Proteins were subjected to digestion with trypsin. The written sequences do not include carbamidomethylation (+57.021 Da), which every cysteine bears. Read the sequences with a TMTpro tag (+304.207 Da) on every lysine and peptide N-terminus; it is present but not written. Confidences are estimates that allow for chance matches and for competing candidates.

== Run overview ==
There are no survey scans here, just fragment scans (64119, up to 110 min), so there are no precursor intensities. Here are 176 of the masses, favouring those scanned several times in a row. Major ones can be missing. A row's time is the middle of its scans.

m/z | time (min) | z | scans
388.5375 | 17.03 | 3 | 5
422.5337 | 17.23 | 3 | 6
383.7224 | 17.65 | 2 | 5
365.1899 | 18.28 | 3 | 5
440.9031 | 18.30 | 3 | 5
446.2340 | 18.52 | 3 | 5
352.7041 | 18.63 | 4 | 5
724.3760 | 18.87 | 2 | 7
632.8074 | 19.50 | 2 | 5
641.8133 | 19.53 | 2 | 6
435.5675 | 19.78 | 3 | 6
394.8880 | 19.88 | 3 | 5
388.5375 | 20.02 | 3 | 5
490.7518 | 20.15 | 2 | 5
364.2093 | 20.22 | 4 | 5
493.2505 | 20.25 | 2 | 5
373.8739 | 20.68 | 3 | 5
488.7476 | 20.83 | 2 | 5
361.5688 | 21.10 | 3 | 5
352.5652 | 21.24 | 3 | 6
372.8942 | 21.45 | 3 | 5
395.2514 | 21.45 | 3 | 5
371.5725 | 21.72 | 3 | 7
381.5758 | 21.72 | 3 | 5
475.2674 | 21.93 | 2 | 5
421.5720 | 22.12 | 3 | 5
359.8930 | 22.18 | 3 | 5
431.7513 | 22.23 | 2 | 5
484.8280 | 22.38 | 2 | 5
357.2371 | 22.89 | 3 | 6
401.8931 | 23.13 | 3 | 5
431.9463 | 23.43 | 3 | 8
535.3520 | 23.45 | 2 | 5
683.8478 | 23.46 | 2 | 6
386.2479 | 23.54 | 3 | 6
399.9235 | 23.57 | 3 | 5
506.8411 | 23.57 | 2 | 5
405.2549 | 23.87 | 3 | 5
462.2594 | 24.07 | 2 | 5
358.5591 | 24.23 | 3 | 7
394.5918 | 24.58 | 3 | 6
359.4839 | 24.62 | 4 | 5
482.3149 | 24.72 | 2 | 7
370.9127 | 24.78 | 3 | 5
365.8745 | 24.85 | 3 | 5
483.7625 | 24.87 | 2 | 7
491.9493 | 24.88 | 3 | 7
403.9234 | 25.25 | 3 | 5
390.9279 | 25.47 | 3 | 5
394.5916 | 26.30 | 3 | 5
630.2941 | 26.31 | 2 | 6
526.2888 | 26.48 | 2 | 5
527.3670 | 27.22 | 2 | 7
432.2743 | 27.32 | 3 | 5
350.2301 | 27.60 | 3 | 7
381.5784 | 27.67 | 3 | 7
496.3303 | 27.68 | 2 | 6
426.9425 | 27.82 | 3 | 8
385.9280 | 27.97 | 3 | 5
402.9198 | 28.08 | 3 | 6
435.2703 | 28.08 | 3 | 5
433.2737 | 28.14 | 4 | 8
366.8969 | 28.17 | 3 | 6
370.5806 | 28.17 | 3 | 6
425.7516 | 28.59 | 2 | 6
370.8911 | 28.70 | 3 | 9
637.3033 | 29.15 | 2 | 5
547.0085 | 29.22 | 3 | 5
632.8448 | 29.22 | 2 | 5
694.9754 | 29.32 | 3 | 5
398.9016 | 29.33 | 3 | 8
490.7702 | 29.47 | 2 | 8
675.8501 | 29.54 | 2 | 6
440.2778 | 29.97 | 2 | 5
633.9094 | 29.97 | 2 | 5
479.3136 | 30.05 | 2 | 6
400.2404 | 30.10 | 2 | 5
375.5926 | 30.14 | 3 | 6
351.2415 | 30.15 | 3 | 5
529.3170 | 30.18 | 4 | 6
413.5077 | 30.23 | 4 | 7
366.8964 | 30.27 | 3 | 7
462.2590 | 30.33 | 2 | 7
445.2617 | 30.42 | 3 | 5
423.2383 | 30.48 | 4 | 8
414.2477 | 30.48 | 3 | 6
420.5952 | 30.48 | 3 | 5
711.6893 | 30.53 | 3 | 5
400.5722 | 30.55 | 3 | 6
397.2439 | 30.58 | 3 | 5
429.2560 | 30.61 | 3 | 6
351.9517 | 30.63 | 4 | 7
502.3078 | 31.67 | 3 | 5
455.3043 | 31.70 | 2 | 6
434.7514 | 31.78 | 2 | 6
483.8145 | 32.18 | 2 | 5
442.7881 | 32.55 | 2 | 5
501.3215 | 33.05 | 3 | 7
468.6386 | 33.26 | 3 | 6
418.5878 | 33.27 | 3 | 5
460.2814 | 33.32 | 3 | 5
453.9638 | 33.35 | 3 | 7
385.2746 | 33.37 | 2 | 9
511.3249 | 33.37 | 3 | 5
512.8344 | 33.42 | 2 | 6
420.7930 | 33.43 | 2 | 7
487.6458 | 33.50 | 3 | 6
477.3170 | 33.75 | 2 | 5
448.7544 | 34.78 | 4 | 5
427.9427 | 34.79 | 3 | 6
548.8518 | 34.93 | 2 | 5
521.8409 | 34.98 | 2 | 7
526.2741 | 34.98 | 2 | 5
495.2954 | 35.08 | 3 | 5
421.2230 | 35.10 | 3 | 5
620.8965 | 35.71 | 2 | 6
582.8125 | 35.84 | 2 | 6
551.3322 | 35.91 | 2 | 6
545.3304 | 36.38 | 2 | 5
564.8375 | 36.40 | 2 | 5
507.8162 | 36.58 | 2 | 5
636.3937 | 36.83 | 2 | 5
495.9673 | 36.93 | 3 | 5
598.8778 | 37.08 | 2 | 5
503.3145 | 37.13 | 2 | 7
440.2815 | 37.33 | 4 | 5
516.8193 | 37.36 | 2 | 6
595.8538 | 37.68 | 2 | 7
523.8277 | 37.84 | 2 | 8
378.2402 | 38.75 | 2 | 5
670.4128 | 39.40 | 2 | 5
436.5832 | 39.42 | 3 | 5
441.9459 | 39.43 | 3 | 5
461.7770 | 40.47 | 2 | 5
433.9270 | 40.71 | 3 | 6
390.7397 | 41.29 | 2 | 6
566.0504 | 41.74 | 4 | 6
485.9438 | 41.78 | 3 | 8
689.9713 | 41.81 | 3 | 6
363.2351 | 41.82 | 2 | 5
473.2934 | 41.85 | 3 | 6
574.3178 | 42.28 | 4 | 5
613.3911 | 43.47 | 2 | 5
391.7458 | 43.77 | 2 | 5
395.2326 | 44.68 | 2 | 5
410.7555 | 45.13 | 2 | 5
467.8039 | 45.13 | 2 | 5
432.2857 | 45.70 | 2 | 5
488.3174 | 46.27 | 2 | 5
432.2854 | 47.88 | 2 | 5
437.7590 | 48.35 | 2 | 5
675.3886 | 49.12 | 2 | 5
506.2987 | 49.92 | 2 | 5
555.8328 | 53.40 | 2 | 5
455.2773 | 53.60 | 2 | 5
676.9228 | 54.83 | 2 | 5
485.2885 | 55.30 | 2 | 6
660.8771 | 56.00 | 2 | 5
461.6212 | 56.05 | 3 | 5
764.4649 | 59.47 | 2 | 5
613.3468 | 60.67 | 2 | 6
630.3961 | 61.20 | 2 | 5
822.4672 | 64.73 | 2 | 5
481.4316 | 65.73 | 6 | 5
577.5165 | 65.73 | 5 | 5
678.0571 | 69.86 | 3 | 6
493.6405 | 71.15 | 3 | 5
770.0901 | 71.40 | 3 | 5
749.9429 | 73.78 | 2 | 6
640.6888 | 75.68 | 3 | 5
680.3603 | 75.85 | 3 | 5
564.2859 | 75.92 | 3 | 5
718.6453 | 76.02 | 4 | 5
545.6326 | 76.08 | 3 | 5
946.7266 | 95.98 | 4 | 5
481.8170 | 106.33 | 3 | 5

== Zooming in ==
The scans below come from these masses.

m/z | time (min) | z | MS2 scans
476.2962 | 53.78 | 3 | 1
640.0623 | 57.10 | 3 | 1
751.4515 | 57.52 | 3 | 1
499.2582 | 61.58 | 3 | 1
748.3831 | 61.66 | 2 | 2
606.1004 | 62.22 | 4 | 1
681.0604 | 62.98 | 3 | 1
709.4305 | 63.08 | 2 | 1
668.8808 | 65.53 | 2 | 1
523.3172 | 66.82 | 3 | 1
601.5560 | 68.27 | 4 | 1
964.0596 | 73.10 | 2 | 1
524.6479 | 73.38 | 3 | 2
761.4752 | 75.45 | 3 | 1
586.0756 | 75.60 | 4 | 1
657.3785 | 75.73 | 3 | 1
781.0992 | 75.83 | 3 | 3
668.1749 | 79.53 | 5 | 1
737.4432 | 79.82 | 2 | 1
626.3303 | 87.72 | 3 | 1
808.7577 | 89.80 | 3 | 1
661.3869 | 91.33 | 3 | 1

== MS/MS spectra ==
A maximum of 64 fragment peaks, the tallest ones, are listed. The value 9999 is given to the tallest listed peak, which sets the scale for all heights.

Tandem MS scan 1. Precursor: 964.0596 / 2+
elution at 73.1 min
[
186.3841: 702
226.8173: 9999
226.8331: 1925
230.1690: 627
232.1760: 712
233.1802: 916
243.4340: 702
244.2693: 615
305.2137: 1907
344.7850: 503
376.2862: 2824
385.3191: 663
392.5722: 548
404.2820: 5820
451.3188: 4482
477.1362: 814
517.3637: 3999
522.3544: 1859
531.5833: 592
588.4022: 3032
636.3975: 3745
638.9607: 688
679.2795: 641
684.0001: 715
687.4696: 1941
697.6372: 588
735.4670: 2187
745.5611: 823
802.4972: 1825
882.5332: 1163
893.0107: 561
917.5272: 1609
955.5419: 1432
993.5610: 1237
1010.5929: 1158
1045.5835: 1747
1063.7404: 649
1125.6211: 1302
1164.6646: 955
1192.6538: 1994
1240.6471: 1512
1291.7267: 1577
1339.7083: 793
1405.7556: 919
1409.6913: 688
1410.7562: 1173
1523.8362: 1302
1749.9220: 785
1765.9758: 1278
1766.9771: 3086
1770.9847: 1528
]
Peak annotations:
451.3188: y1
522.3544: y2
636.3975: y3
735.4670: y4
882.5332: y5
1010.5929: y6
1125.6211: y7
1240.6471: y8
1339.7083: y9
1410.7562: y10
1523.8362: y11
404.2820: b1
517.3637: b2
588.4022: b3
687.4696: b4
802.4972: b5
917.5272: b6
1045.5835: b7
1192.6538: b8
1291.7267: b9
1405.7556: b10
993.5610: y6-NH3
376.2862: a1
955.5419: prec-NH3^2+
305.2137: whole tag
Suggested sequence: VIAVDDQFVNAK
Estimated probability: 99%
Other contenders: none close

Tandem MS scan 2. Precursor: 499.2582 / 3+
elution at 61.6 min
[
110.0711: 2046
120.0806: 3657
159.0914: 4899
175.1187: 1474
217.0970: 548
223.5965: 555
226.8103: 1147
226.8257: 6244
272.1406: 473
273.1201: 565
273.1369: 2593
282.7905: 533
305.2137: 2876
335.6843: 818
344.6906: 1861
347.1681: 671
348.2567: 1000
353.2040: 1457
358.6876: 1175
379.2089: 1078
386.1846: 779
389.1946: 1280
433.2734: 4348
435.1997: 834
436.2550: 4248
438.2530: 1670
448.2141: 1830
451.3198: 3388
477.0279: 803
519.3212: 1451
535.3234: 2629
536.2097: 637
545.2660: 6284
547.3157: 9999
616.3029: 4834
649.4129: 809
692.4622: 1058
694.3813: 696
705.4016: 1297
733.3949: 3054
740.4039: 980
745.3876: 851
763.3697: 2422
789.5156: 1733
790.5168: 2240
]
Peak annotations:
175.1187: y1
347.1681: y3
448.2141: y4
545.2660: y5
273.1369: y5^2+
616.3029: y6
763.3697: y7
433.2734: b1
547.3157: b2
733.3949: b3
273.1201: y2-NH3
519.3212: a2
705.4016: a3
120.0806: imm. F
159.0914: imm. W
305.2137: whole tag
Suggested sequence: QNWFAPTGDR
Estimated probability: 99%
Other contenders: none close

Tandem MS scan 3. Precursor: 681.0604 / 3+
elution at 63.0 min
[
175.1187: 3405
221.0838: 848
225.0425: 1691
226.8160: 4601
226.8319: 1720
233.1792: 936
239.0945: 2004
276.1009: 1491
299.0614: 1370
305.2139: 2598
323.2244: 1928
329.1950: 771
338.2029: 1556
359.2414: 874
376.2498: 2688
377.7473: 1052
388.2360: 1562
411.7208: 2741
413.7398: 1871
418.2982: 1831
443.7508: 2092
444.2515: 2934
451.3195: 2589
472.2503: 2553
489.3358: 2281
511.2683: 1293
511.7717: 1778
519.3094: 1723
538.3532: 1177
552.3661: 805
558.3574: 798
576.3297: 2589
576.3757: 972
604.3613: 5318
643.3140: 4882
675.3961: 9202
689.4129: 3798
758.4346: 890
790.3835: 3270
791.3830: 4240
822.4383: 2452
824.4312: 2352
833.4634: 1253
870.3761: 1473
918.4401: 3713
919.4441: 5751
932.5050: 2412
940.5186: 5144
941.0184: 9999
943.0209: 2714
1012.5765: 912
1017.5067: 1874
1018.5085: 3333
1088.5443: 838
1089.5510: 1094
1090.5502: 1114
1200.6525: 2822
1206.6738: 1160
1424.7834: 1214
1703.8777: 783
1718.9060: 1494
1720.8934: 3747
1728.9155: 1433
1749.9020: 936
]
Peak annotations:
175.1187: y1
377.7473: y3^2+
1012.5765: y5
1424.7834: y9
833.4634: y11^2+
376.2498: b1
489.3358: b2
305.2139: whole tag
Suggested sequence: ALQNNAIEEFKR
Estimated probability: 90%
Other contenders: none close
Probably co-isolated: LGEAM[Oxidation]QAVQFGNPAER/3 at m/z 680.01, with y4 472.2503, b3 604.3613, y6 643.3140, b4 675.3961, y7 790.3835, b5 822.4383, y8 918.4401, y9 1017.5067, y10 1088.5443

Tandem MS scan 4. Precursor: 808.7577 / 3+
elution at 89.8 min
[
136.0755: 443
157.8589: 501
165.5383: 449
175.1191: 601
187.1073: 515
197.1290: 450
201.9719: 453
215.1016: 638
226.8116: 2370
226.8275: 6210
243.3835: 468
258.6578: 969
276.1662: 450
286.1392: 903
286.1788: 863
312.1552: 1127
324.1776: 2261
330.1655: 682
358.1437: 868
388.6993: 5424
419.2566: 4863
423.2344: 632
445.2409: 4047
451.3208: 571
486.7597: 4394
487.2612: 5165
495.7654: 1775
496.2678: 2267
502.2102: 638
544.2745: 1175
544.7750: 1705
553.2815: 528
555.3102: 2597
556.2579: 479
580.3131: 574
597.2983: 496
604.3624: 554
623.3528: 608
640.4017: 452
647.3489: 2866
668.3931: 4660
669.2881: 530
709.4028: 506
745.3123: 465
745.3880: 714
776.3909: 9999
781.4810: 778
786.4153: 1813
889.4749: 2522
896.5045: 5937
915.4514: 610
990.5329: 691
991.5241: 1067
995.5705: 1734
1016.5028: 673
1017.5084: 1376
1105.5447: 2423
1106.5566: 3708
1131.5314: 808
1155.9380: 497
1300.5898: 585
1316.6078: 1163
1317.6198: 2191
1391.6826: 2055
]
Peak annotations:
175.1191: y1
276.1662: y2
423.2344: y3
623.3528: y5
786.4153: y6
915.4514: y7
1016.5028: y8
1131.5314: y9
1316.6078: y11
555.3102: b2
668.3931: b3
781.4810: b4
896.5045: b5
995.5705: b6
640.4017: a3
136.0755: imm. Y
Suggested sequence: SYLIDVIGQDTEYTVFTR
Estimated probability: 99%
Other contenders: none close

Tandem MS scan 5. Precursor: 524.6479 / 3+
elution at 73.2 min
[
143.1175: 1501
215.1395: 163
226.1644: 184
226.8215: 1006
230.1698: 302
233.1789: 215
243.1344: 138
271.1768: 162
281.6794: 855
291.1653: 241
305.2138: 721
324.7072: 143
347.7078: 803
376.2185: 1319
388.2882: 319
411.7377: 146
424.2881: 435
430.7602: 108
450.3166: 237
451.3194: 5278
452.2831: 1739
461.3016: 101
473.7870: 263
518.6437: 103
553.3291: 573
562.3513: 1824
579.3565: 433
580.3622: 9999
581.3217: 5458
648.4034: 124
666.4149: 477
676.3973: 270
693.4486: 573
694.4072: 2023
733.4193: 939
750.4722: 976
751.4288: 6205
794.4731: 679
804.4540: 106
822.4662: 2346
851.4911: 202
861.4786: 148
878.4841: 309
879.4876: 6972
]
Peak annotations:
451.3194: y1
226.1644: y1^2+
580.3622: y2
693.4486: y3
750.4722: y4
452.2831: b1
581.3217: b2
694.4072: b3
751.4288: b4
822.4662: b5
879.4876: b6
562.3513: y2-H2O
281.6794: y2-H2O^2+
430.7602: y6-H2O^2+
676.3973: b3-H2O
733.4193: b4-H2O
804.4540: b5-H2O
861.4786: b6-H2O
424.2881: a1
553.3291: a2
666.4149: a3
794.4731: a5
851.4911: a6
518.6437: prec-H2O^3+
215.1395: int. EL-CO
243.1344: int. EL
305.2138: whole tag
Suggested sequence: FELGAGIEK
Estimated probability: 99%
Other contenders: none close

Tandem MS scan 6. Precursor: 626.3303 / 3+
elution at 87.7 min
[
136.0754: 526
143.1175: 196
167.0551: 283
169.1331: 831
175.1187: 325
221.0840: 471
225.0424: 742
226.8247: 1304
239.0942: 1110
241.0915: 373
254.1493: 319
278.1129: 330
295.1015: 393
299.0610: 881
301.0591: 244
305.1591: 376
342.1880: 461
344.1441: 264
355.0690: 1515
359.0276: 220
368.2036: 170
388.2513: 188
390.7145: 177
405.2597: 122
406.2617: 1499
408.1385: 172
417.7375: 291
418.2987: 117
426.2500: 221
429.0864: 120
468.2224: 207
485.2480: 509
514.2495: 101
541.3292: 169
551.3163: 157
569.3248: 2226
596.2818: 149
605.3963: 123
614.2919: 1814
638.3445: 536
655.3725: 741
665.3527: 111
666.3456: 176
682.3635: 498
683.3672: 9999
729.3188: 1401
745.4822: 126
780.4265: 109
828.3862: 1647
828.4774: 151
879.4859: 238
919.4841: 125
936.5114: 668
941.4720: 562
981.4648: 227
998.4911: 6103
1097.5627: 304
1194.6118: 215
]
Peak annotations:
175.1187: y1
485.2480: y3
614.2919: y4
729.3188: y5
828.3862: y6
941.4720: y7
998.4911: y8
1097.5627: y9
1194.6118: y10
406.2617: b1
569.3248: b2
683.3672: b3
780.4265: b4
879.4859: b5
936.5114: b6
305.1591: y2-NH3
468.2224: y3-NH3
596.2818: y4-H2O
981.4648: y8-NH3
551.3163: b2-H2O
665.3527: b3-H2O
666.3456: b3-NH3
919.4841: b6-NH3
541.3292: a2
655.3725: a3
254.1493: int. PVG
278.1129: int. YN
344.1441: int. VDE
408.1385: int. DEY
136.0754: imm. Y
Suggested sequence: TYNPVGIVDEYFR
Estimated probability: 99%
Other contenders: none close

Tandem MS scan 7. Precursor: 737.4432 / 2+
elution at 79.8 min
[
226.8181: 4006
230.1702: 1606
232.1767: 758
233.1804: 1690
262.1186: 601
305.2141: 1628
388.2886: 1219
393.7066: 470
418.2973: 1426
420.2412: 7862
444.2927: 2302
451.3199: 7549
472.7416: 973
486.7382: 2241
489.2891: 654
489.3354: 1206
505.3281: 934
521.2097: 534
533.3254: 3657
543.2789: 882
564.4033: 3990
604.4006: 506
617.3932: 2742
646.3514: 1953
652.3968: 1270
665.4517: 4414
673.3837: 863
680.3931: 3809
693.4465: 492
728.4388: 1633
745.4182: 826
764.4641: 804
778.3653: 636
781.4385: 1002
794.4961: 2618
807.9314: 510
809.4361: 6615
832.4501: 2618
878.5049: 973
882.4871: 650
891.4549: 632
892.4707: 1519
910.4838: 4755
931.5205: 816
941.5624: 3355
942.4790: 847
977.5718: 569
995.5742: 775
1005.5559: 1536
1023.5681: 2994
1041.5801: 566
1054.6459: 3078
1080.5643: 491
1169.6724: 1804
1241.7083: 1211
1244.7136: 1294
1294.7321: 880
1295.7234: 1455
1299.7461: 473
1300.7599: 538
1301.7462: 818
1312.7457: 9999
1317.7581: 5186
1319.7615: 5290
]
Peak annotations:
451.3199: y1
564.4033: y2
665.4517: y3
794.4961: y4
941.5624: y5
1054.6459: y6
420.2412: b1
533.3254: b2
680.3931: b3
809.4361: b4
910.4838: b5
1023.5681: b6
892.4707: b5-H2O
1005.5559: b6-H2O
505.3281: a2
652.3968: a3
781.4385: a4
882.4871: a5
995.5742: a6
728.4388: prec-H2O^2+
305.2141: whole tag
Suggested sequence: DLFETLK
Estimated probability: 99%
Other contenders: none close
Probably co-isolated: IAQFNVVSEAHNEGTIVSVSDGVIR/4 at m/z 737.15, with y4 444.2927, b2 489.3354, b3 617.3932, y6 646.3514, y7 745.4182, b4 764.4641, y8 832.4501, b5 878.5049, y9 931.5205, b6 977.5718

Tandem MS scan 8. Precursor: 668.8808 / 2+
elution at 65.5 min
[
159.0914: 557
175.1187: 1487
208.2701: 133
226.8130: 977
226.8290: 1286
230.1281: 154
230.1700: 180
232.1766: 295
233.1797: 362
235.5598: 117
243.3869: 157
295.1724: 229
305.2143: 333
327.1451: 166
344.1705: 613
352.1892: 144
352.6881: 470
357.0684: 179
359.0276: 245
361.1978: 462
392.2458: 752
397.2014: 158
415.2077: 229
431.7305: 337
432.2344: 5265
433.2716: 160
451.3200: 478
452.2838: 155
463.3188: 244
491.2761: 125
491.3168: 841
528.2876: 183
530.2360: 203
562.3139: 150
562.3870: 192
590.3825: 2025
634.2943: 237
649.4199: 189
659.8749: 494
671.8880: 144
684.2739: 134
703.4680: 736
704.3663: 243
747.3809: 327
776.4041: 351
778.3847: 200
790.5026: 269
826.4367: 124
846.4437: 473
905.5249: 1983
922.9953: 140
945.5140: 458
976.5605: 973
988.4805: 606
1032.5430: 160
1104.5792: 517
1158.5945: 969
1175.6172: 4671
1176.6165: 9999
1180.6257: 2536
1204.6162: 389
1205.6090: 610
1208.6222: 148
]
Peak annotations:
175.1187: y1
361.1978: y2
432.2344: y3
634.2943: y5
747.3809: y6
846.4437: y7
945.5140: y8
392.2458: b1
491.3168: b2
590.3825: b3
703.4680: b4
790.5026: b5
905.5249: b6
976.5605: b7
344.1705: y2-NH3
415.2077: y3-NH3
530.2360: y4-NH3
463.3188: a2
562.3870: a3
659.8749: prec-H2O^2+
159.0914: imm. W
305.2143: whole tag
Suggested sequence: SVVISDAWR
Estimated probability: 99%
Other contenders: none close
Probably co-isolated: FHDWQPDFTPANAR/3 at m/z 669.33, with y5 528.2876, b3 704.3663, y7 776.4041, y9 988.4805

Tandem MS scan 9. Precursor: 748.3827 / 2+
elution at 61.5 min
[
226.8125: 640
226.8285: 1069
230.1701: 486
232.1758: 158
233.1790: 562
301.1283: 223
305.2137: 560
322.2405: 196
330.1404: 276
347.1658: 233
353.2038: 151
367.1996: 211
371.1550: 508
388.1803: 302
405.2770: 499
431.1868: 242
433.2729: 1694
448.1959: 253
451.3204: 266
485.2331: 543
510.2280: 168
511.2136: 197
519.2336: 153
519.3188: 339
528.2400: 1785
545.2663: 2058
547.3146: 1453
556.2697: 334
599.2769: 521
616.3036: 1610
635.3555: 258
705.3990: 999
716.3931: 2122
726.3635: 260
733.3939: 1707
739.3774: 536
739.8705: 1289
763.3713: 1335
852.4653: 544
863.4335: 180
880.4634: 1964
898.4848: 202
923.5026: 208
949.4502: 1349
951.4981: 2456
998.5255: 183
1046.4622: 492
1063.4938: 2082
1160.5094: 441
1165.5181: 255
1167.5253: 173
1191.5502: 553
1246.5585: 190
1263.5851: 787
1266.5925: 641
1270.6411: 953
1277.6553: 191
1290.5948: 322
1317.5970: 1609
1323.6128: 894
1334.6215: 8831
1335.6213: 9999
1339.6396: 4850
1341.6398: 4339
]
Same neutral mass as scan 2, in a different charge state and at about the same time. Recurring here: that scan's b1, b2, b3, y3, y5, y6 and y7.
Peak annotations:
347.1658: y3
545.2663: y5
616.3036: y6
763.3713: y7
949.4502: y8
1063.4938: y9
433.2729: b1
547.3146: b2
733.3939: b3
880.4634: b4
951.4981: b5
330.1404: y3-NH3
431.1868: y4-NH3
528.2400: y5-NH3
599.2769: y6-NH3
1046.4622: y9-NH3
863.4335: b4-NH3
405.2770: a1
519.3188: a2
705.3990: a3
852.4653: a4
923.5026: a5
739.3774: prec-H2O^2+
739.8705: prec-NH3^2+
371.1550: int. PTGD
448.1959: int. NWF
519.2336: int. NWFA
305.2137: whole tag
Suggested sequence: QNWFAPTGDR
Estimated probability: 99%
Other contenders: none close

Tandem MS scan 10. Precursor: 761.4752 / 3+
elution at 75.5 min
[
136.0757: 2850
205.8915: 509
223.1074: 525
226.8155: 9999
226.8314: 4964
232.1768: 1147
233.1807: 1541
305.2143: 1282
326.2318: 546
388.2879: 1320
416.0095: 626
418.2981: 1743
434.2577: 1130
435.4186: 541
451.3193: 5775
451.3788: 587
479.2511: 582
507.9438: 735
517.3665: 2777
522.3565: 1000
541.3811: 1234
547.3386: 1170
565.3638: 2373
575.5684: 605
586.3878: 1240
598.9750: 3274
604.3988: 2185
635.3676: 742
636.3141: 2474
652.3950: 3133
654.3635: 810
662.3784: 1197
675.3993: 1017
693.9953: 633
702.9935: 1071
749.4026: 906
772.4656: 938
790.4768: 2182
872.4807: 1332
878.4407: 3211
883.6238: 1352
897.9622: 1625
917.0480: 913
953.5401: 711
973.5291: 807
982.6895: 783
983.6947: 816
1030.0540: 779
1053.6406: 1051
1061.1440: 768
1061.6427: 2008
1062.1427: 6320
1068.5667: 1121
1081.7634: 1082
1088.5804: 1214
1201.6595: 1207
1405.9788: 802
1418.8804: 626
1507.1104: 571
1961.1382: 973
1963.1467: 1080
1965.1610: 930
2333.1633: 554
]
Peak annotations:
451.3193: y1
883.6238: y2
982.6895: y3
1081.7634: y4
541.3811: y4^2+
702.9935: y7^2+
434.2577: b1
636.3141: b3
749.4026: b4
878.4407: b5
1088.5804: b7
1201.6595: b8
305.2143: whole tag
983.6947: y3 isotope
Suggested sequence: ESDIEPLIVVKK
Estimated probability: 99%
Other contenders: none close

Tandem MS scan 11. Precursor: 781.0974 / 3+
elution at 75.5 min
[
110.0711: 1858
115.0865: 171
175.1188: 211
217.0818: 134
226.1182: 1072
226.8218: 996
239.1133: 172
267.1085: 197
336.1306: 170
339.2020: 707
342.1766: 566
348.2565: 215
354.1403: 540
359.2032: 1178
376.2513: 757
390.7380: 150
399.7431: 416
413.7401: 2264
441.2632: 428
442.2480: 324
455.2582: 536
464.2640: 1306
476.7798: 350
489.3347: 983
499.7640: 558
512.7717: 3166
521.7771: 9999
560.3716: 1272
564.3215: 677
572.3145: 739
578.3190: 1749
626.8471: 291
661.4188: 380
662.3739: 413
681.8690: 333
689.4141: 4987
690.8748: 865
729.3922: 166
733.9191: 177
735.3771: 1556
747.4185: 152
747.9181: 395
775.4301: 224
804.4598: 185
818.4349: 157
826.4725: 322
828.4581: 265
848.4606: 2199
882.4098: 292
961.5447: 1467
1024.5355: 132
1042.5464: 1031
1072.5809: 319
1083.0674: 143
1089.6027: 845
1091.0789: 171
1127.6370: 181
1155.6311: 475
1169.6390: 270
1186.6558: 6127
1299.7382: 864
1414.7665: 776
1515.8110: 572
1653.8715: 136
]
Peak annotations:
175.1188: y1
359.2032: y3
572.3145: y5
735.3771: y6
848.4606: y7
961.5447: y8
1089.6027: y9
1186.6558: y10
1299.7382: y11
1414.7665: y12
1515.8110: y13
376.2513: b1
489.3347: b2
560.3716: b3
689.4141: b4
826.4725: b5
413.7401: b5^2+
464.2640: b6^2+
1042.5464: b7
521.7771: b7^2+
1155.6311: b8
578.3190: b8^2+
626.8471: b9^2+
690.8748: b10^2+
747.4185: b11^2+
342.1766: y3-NH3
1072.5809: y9-NH3
1169.6390: y10-NH3
455.2582: b6-H2O^2+
1024.5355: b7-H2O
512.7717: b7-H2O^2+
681.8690: b10-H2O^2+
348.2565: a1
661.4188: a4
1127.6370: a8
775.4301: prec-NH3^3+
217.0818: int. TD
226.1182: int. PQ
239.1133: int. HT
267.1085: int. EH
336.1306: int. HTD-H2O
339.2020: int. LPQ
354.1403: int. HTD
729.3922: int. PQILYN
110.0711: imm. H
Suggested sequence: AIAEHTDLPQILYNVPSR
Estimated probability: 99%
Other contenders: none close

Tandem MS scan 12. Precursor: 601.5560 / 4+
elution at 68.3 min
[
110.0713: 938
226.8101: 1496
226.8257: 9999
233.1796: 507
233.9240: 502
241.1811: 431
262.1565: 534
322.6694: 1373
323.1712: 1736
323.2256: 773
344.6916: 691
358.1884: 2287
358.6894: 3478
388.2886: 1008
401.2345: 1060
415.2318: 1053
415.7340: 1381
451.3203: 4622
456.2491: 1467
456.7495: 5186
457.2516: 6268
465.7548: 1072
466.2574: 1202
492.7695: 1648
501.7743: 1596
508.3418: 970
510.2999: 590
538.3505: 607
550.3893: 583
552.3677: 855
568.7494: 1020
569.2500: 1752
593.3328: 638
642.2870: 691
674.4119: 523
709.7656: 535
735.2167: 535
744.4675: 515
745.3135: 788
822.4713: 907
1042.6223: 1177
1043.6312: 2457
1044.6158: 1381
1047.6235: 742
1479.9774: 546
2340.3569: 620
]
Peak annotations: no assignments
Suggested sequence: unassigned

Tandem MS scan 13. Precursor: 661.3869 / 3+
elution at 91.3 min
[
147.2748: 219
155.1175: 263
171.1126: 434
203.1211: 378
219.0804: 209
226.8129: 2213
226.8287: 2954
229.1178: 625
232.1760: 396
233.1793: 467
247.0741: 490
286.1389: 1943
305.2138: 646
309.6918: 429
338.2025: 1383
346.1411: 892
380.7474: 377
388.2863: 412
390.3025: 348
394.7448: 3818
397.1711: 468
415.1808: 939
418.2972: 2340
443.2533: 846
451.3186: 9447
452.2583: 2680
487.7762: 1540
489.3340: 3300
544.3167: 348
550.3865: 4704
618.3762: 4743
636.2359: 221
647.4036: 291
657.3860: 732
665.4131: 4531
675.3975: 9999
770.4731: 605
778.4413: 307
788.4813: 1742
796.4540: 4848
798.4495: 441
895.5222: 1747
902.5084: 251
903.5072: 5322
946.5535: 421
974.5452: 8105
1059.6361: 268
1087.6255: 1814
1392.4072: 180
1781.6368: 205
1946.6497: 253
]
Peak annotations:
451.3186: y1
550.3865: y2
665.4131: y3
796.4540: y4
895.5222: y5
418.2972: b1
489.3340: b2
618.3762: b3
675.3975: b4
788.4813: b5
903.5072: b6
974.5452: b7
1087.6255: b8
647.4036: y3-H2O
778.4413: y4-H2O
657.3860: b4-H2O
770.4731: b5-H2O
390.3025: a1
946.5535: a7
1059.6361: a8
171.1126: int. GL
219.0804: int. MD-CO
229.1178: int. LD
247.0741: int. MD
286.1389: int. GLD
346.1411: int. VMD
415.1808: int. EGLD
305.2138: whole tag
Suggested sequence: LAEGLDALVMDVK
Estimated probability: 99%
Other contenders: none close

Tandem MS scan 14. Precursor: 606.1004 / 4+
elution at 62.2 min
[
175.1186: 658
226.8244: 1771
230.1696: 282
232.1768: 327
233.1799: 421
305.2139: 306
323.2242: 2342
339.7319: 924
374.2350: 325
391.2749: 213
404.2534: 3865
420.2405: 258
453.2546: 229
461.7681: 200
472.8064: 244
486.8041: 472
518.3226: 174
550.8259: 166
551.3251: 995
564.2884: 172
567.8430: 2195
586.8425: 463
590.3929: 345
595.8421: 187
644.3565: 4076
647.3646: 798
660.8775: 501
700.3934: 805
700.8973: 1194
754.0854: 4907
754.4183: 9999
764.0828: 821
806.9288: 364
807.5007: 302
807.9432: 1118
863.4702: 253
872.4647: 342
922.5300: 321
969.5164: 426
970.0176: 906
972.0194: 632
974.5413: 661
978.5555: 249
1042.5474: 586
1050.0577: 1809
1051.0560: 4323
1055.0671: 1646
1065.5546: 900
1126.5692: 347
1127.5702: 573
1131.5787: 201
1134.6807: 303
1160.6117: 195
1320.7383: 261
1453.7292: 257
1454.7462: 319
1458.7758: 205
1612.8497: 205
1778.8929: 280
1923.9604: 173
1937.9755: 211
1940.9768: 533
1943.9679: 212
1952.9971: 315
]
Peak annotations: no assignments
Suggested sequence: unknown

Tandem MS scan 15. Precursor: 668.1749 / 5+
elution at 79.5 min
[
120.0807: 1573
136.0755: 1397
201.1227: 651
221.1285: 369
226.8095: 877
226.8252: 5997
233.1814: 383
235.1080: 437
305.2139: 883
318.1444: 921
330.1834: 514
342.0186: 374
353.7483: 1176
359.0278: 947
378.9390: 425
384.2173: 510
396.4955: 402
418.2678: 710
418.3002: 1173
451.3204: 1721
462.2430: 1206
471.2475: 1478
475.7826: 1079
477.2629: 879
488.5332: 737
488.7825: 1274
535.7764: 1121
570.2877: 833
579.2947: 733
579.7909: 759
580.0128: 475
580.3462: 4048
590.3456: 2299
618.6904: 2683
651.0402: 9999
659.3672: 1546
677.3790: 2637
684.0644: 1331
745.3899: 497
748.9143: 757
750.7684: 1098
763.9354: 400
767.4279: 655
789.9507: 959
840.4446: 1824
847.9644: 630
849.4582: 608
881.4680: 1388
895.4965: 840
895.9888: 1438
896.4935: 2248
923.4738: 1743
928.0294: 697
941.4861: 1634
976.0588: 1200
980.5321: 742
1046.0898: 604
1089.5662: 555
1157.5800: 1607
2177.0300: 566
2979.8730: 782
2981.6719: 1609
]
Peak annotations:
451.3204: y1
353.7483: y3^2+
418.2678: y4^2+
475.7826: y5^2+
580.3462: y10^3+
477.2629: b2
590.3456: b3
677.3790: b4
840.4446: b5
941.4861: b6
659.3672: b4-H2O
923.4738: b6-H2O
1157.5800: b8-H2O
120.0807: imm. F
136.0755: imm. Y
305.2139: whole tag
Suggested sequence: DGISYTFSIVPNALGKDDEVRK
Estimated probability: 90%
Other contenders: none close

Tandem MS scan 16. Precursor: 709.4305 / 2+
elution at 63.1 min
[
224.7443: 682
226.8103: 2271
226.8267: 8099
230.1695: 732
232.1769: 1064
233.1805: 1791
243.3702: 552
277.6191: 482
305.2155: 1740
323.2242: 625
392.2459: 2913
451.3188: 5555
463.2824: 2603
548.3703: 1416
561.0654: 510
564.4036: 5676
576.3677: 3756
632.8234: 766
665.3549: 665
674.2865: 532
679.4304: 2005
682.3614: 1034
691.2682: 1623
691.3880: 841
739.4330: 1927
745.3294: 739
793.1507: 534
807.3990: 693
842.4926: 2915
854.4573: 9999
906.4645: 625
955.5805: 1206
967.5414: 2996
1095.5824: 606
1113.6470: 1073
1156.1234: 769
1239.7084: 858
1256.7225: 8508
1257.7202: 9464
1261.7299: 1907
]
Peak annotations:
451.3188: y1
564.4036: y2
679.4304: y3
842.4926: y4
955.5805: y5
392.2459: b1
463.2824: b2
576.3677: b3
739.4330: b4
854.4573: b5
967.5414: b6
548.3703: a3
305.2155: whole tag
Suggested sequence: SAIYDIK
Estimated probability: 99%
Other contenders: none close

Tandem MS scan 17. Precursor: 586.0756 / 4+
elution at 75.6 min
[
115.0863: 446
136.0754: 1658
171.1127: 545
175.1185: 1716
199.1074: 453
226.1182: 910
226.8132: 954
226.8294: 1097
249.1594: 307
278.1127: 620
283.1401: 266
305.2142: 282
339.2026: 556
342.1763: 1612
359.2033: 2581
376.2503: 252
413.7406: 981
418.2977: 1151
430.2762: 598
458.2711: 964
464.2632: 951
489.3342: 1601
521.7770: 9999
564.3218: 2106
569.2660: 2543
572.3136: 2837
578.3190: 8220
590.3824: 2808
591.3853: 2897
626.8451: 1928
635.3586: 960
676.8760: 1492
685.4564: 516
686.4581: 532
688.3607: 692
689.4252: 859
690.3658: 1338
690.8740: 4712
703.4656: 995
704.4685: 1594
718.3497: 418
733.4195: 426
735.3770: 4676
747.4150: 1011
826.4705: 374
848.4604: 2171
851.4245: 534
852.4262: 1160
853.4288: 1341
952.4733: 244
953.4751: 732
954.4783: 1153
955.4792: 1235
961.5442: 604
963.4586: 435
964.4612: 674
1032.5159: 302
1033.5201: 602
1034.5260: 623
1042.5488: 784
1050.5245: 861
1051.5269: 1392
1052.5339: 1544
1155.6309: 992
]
Same neutral mass as scan 11, in a different charge state and at about the same time. The peaks in common include that scan's b10^2+, b11^2+, y1, y3, y5, y6, y7 and y8.
Peak annotations:
175.1185: y1
359.2033: y3
458.2711: y4
572.3136: y5
735.3770: y6
848.4604: y7
961.5442: y8
376.2503: b1
489.3342: b2
826.4705: b5
413.7406: b5^2+
464.2632: b6^2+
1042.5488: b7
521.7770: b7^2+
1155.6309: b8
578.3190: b8^2+
626.8451: b9^2+
690.8740: b10^2+
747.4150: b11^2+
342.1763: y3-NH3
718.3497: y6-NH3
226.1182: int. PQ
278.1127: int. YN
339.2026: int. LPQ
136.0754: imm. Y
305.2142: whole tag
Suggested sequence: AIAEHTDLPQILYNVPSR
Estimated probability: 99%
Other contenders: none close
Probably co-isolated: LATLPTYEEAIAR/3 at m/z 584.67, with y4 430.2762, b3 590.3824, y6 688.3607, b4 703.4656, y7 851.4245, y8 952.4733

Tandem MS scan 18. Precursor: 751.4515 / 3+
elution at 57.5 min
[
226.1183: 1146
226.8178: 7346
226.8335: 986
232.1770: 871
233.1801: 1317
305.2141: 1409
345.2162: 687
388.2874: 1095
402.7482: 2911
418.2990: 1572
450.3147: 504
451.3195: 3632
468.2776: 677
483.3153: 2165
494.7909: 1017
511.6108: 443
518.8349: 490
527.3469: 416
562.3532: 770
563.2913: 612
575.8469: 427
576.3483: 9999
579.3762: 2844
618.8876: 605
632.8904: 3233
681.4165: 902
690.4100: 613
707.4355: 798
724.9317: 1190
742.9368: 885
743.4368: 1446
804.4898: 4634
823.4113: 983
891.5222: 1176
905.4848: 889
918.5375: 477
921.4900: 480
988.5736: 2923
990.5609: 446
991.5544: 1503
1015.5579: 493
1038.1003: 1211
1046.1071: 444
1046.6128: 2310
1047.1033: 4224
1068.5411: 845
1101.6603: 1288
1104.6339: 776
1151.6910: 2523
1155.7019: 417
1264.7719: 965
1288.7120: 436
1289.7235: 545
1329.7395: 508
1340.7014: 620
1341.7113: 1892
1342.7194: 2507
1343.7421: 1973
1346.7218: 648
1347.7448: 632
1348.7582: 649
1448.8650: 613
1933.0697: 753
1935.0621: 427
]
Peak annotations:
451.3195: y1
579.3762: y2
707.4355: y3
804.4898: y4
402.7482: y4^2+
891.5222: y5
988.5736: y6
494.7909: y6^2+
1101.6603: y7
418.2990: b1
483.3153: b3^2+
518.8349: b4^2+
1151.6910: b5
576.3483: b5^2+
1264.7719: b6
632.8904: b6^2+
681.4165: b7^2+
1448.8650: b8
724.9317: b8^2+
562.3532: y2-NH3
690.4100: y3-NH3
226.1183: int. PQ
305.2141: whole tag
Suggested sequence: IKDADLPSPQQK
Estimated probability: 99%
Other contenders: none close
Probably co-isolated: TASSGDYNKNQYYGITAGPAYR/4 at m/z 752.14, with y5 563.2913, b6 823.4113, y9 905.4848, y10 1068.5411

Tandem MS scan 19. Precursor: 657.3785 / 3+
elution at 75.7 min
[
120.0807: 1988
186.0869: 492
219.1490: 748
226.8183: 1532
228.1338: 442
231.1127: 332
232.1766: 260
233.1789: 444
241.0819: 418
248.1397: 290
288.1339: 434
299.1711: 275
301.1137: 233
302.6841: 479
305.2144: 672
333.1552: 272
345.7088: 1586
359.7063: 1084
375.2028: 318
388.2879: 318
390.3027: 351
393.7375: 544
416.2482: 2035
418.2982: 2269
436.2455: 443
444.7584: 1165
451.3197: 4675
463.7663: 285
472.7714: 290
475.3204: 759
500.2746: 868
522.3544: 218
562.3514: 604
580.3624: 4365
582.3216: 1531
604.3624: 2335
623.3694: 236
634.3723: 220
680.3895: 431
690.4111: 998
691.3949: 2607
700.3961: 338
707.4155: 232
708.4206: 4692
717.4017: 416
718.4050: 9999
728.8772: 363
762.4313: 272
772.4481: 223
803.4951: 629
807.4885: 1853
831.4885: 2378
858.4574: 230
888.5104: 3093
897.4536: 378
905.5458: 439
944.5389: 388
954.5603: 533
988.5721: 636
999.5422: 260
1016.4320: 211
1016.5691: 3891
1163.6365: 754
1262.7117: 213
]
Peak annotations:
451.3197: y1
580.3624: y2
708.4206: y3
807.4885: y4
954.5603: y5
418.2982: b1
475.3204: b2
604.3624: b3
718.4050: b4
831.4885: b5
888.5104: b6
1016.5691: b7
1163.6365: b8
1262.7117: b9
562.3514: y2-H2O
690.4111: y3-H2O
691.3949: y3-NH3
345.7088: y3-H2O^2+
700.3961: b4-H2O
999.5422: b7-NH3
390.3027: a1
803.4951: a5
988.5721: a7
186.0869: int. GQ
228.1338: int. NL
299.1711: int. LGQ
301.1137: int. GEN
333.1552: int. GQF
375.2028: int. QFV
120.0807: imm. F
305.2144: whole tag
Suggested sequence: IGENLGQFVQEK
Estimated probability: 99%
Other contenders: none close

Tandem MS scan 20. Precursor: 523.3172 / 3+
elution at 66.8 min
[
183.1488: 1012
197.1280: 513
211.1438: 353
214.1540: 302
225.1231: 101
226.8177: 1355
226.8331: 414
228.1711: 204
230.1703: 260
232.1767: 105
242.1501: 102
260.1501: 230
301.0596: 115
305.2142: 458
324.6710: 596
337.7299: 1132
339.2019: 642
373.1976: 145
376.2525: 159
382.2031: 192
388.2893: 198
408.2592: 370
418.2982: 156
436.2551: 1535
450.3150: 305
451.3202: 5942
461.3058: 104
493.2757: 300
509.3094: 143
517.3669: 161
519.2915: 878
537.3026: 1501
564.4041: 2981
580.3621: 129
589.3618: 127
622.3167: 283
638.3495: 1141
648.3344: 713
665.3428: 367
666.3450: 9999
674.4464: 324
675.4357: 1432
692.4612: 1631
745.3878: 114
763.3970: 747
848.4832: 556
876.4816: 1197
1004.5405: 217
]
Peak annotations:
451.3202: y1
564.4041: y2
692.4612: y3
436.2551: b1
537.3026: b2
666.3450: b3
763.3970: b4
876.4816: b5
1004.5405: b6
675.4357: y3-NH3
519.2915: b2-H2O
648.3344: b3-H2O
745.3878: b4-H2O
408.2592: a1
509.3094: a2
638.3495: a3
848.4832: a5
183.1488: int. PI-CO
211.1438: int. PI
214.1540: int. IQ-CO
242.1501: int. IQ
339.2019: int. PIQ
305.2142: whole tag
Suggested sequence: MTEPIQIK
Estimated probability: 99%
Other contenders: none close

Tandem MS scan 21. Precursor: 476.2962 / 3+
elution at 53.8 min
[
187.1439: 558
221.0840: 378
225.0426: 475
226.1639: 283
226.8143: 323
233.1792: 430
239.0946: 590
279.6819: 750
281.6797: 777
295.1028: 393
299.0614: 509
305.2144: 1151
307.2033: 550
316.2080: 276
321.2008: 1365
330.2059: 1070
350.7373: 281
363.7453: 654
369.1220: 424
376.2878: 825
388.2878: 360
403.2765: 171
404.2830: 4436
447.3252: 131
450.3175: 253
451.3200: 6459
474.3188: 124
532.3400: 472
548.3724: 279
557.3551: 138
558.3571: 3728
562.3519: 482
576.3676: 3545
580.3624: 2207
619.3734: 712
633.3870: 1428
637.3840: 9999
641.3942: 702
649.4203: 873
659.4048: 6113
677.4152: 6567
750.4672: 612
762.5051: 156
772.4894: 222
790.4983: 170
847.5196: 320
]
Peak annotations:
451.3200: y1
226.1639: y1^2+
580.3624: y2
637.3840: y3
750.4672: y4
404.2830: b1
576.3676: b3
677.4152: b4
790.4983: b5
847.5196: b6
562.3519: y2-H2O
281.6797: y2-H2O^2+
619.3734: y3-H2O
558.3571: b3-H2O
659.4048: b4-H2O
772.4894: b5-H2O
376.2878: a1
447.3252: a2
548.3724: a3
649.4203: a4
762.5051: a5
305.2144: whole tag
Suggested sequence: VATTIGEK
Estimated probability: 99%
Other contenders: none close

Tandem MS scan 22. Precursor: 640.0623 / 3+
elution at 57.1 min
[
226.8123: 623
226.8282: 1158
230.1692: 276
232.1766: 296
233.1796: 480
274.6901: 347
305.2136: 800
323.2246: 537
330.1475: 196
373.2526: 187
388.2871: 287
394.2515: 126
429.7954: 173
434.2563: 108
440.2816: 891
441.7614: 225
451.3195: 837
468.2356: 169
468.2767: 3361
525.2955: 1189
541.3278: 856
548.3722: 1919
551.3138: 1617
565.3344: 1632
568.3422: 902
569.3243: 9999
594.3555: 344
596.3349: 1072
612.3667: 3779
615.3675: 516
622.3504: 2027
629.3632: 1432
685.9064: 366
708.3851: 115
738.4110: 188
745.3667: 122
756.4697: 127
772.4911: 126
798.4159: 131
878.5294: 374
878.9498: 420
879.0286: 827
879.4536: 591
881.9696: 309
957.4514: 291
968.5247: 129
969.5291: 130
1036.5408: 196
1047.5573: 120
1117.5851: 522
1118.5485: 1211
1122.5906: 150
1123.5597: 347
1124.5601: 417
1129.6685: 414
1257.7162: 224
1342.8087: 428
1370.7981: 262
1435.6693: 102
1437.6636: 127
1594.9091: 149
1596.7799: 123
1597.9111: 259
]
Peak annotations:
451.3195: y1
548.3722: y2
274.6901: y2^2+
1129.6685: b7
565.3344: b7^2+
1257.7162: b8
629.3632: b8^2+
1370.7981: b9
685.9064: b9^2+
772.4911: y4-NH3
756.4697: b4-NH3
1342.8087: a9
305.2136: whole tag
Suggested sequence: RAQLIQDQLPK
Estimated probability: 90%
Other contenders: none close

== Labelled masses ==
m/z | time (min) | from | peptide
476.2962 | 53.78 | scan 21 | VATTIGEK
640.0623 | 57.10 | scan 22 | RAQLIQDQLPK
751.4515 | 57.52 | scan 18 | IKDADLPSPQQK
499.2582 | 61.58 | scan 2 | QNWFAPTGDR
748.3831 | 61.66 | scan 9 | QNWFAPTGDR
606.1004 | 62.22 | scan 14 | no label
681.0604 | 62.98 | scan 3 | ALQNNAIEEFKR
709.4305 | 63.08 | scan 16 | SAIYDIK
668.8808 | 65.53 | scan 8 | SVVISDAWR
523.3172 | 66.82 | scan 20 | MTEPIQIK
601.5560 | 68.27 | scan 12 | no label
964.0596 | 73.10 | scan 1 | VIAVDDQFVNAK
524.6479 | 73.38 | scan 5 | FELGAGIEK
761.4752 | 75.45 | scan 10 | ESDIEPLIVVKK
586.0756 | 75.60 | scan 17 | AIAEHTDLPQILYNVPSR
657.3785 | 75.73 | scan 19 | IGENLGQFVQEK
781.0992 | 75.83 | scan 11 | AIAEHTDLPQILYNVPSR
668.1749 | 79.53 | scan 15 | DGISYTFSIVPNALGKDDEVRK
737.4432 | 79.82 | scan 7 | DLFETLK
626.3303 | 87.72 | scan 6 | TYNPVGIVDEYFR
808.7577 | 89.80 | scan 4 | SYLIDVIGQDTEYTVFTR
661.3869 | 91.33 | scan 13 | LAEGLDALVMDVK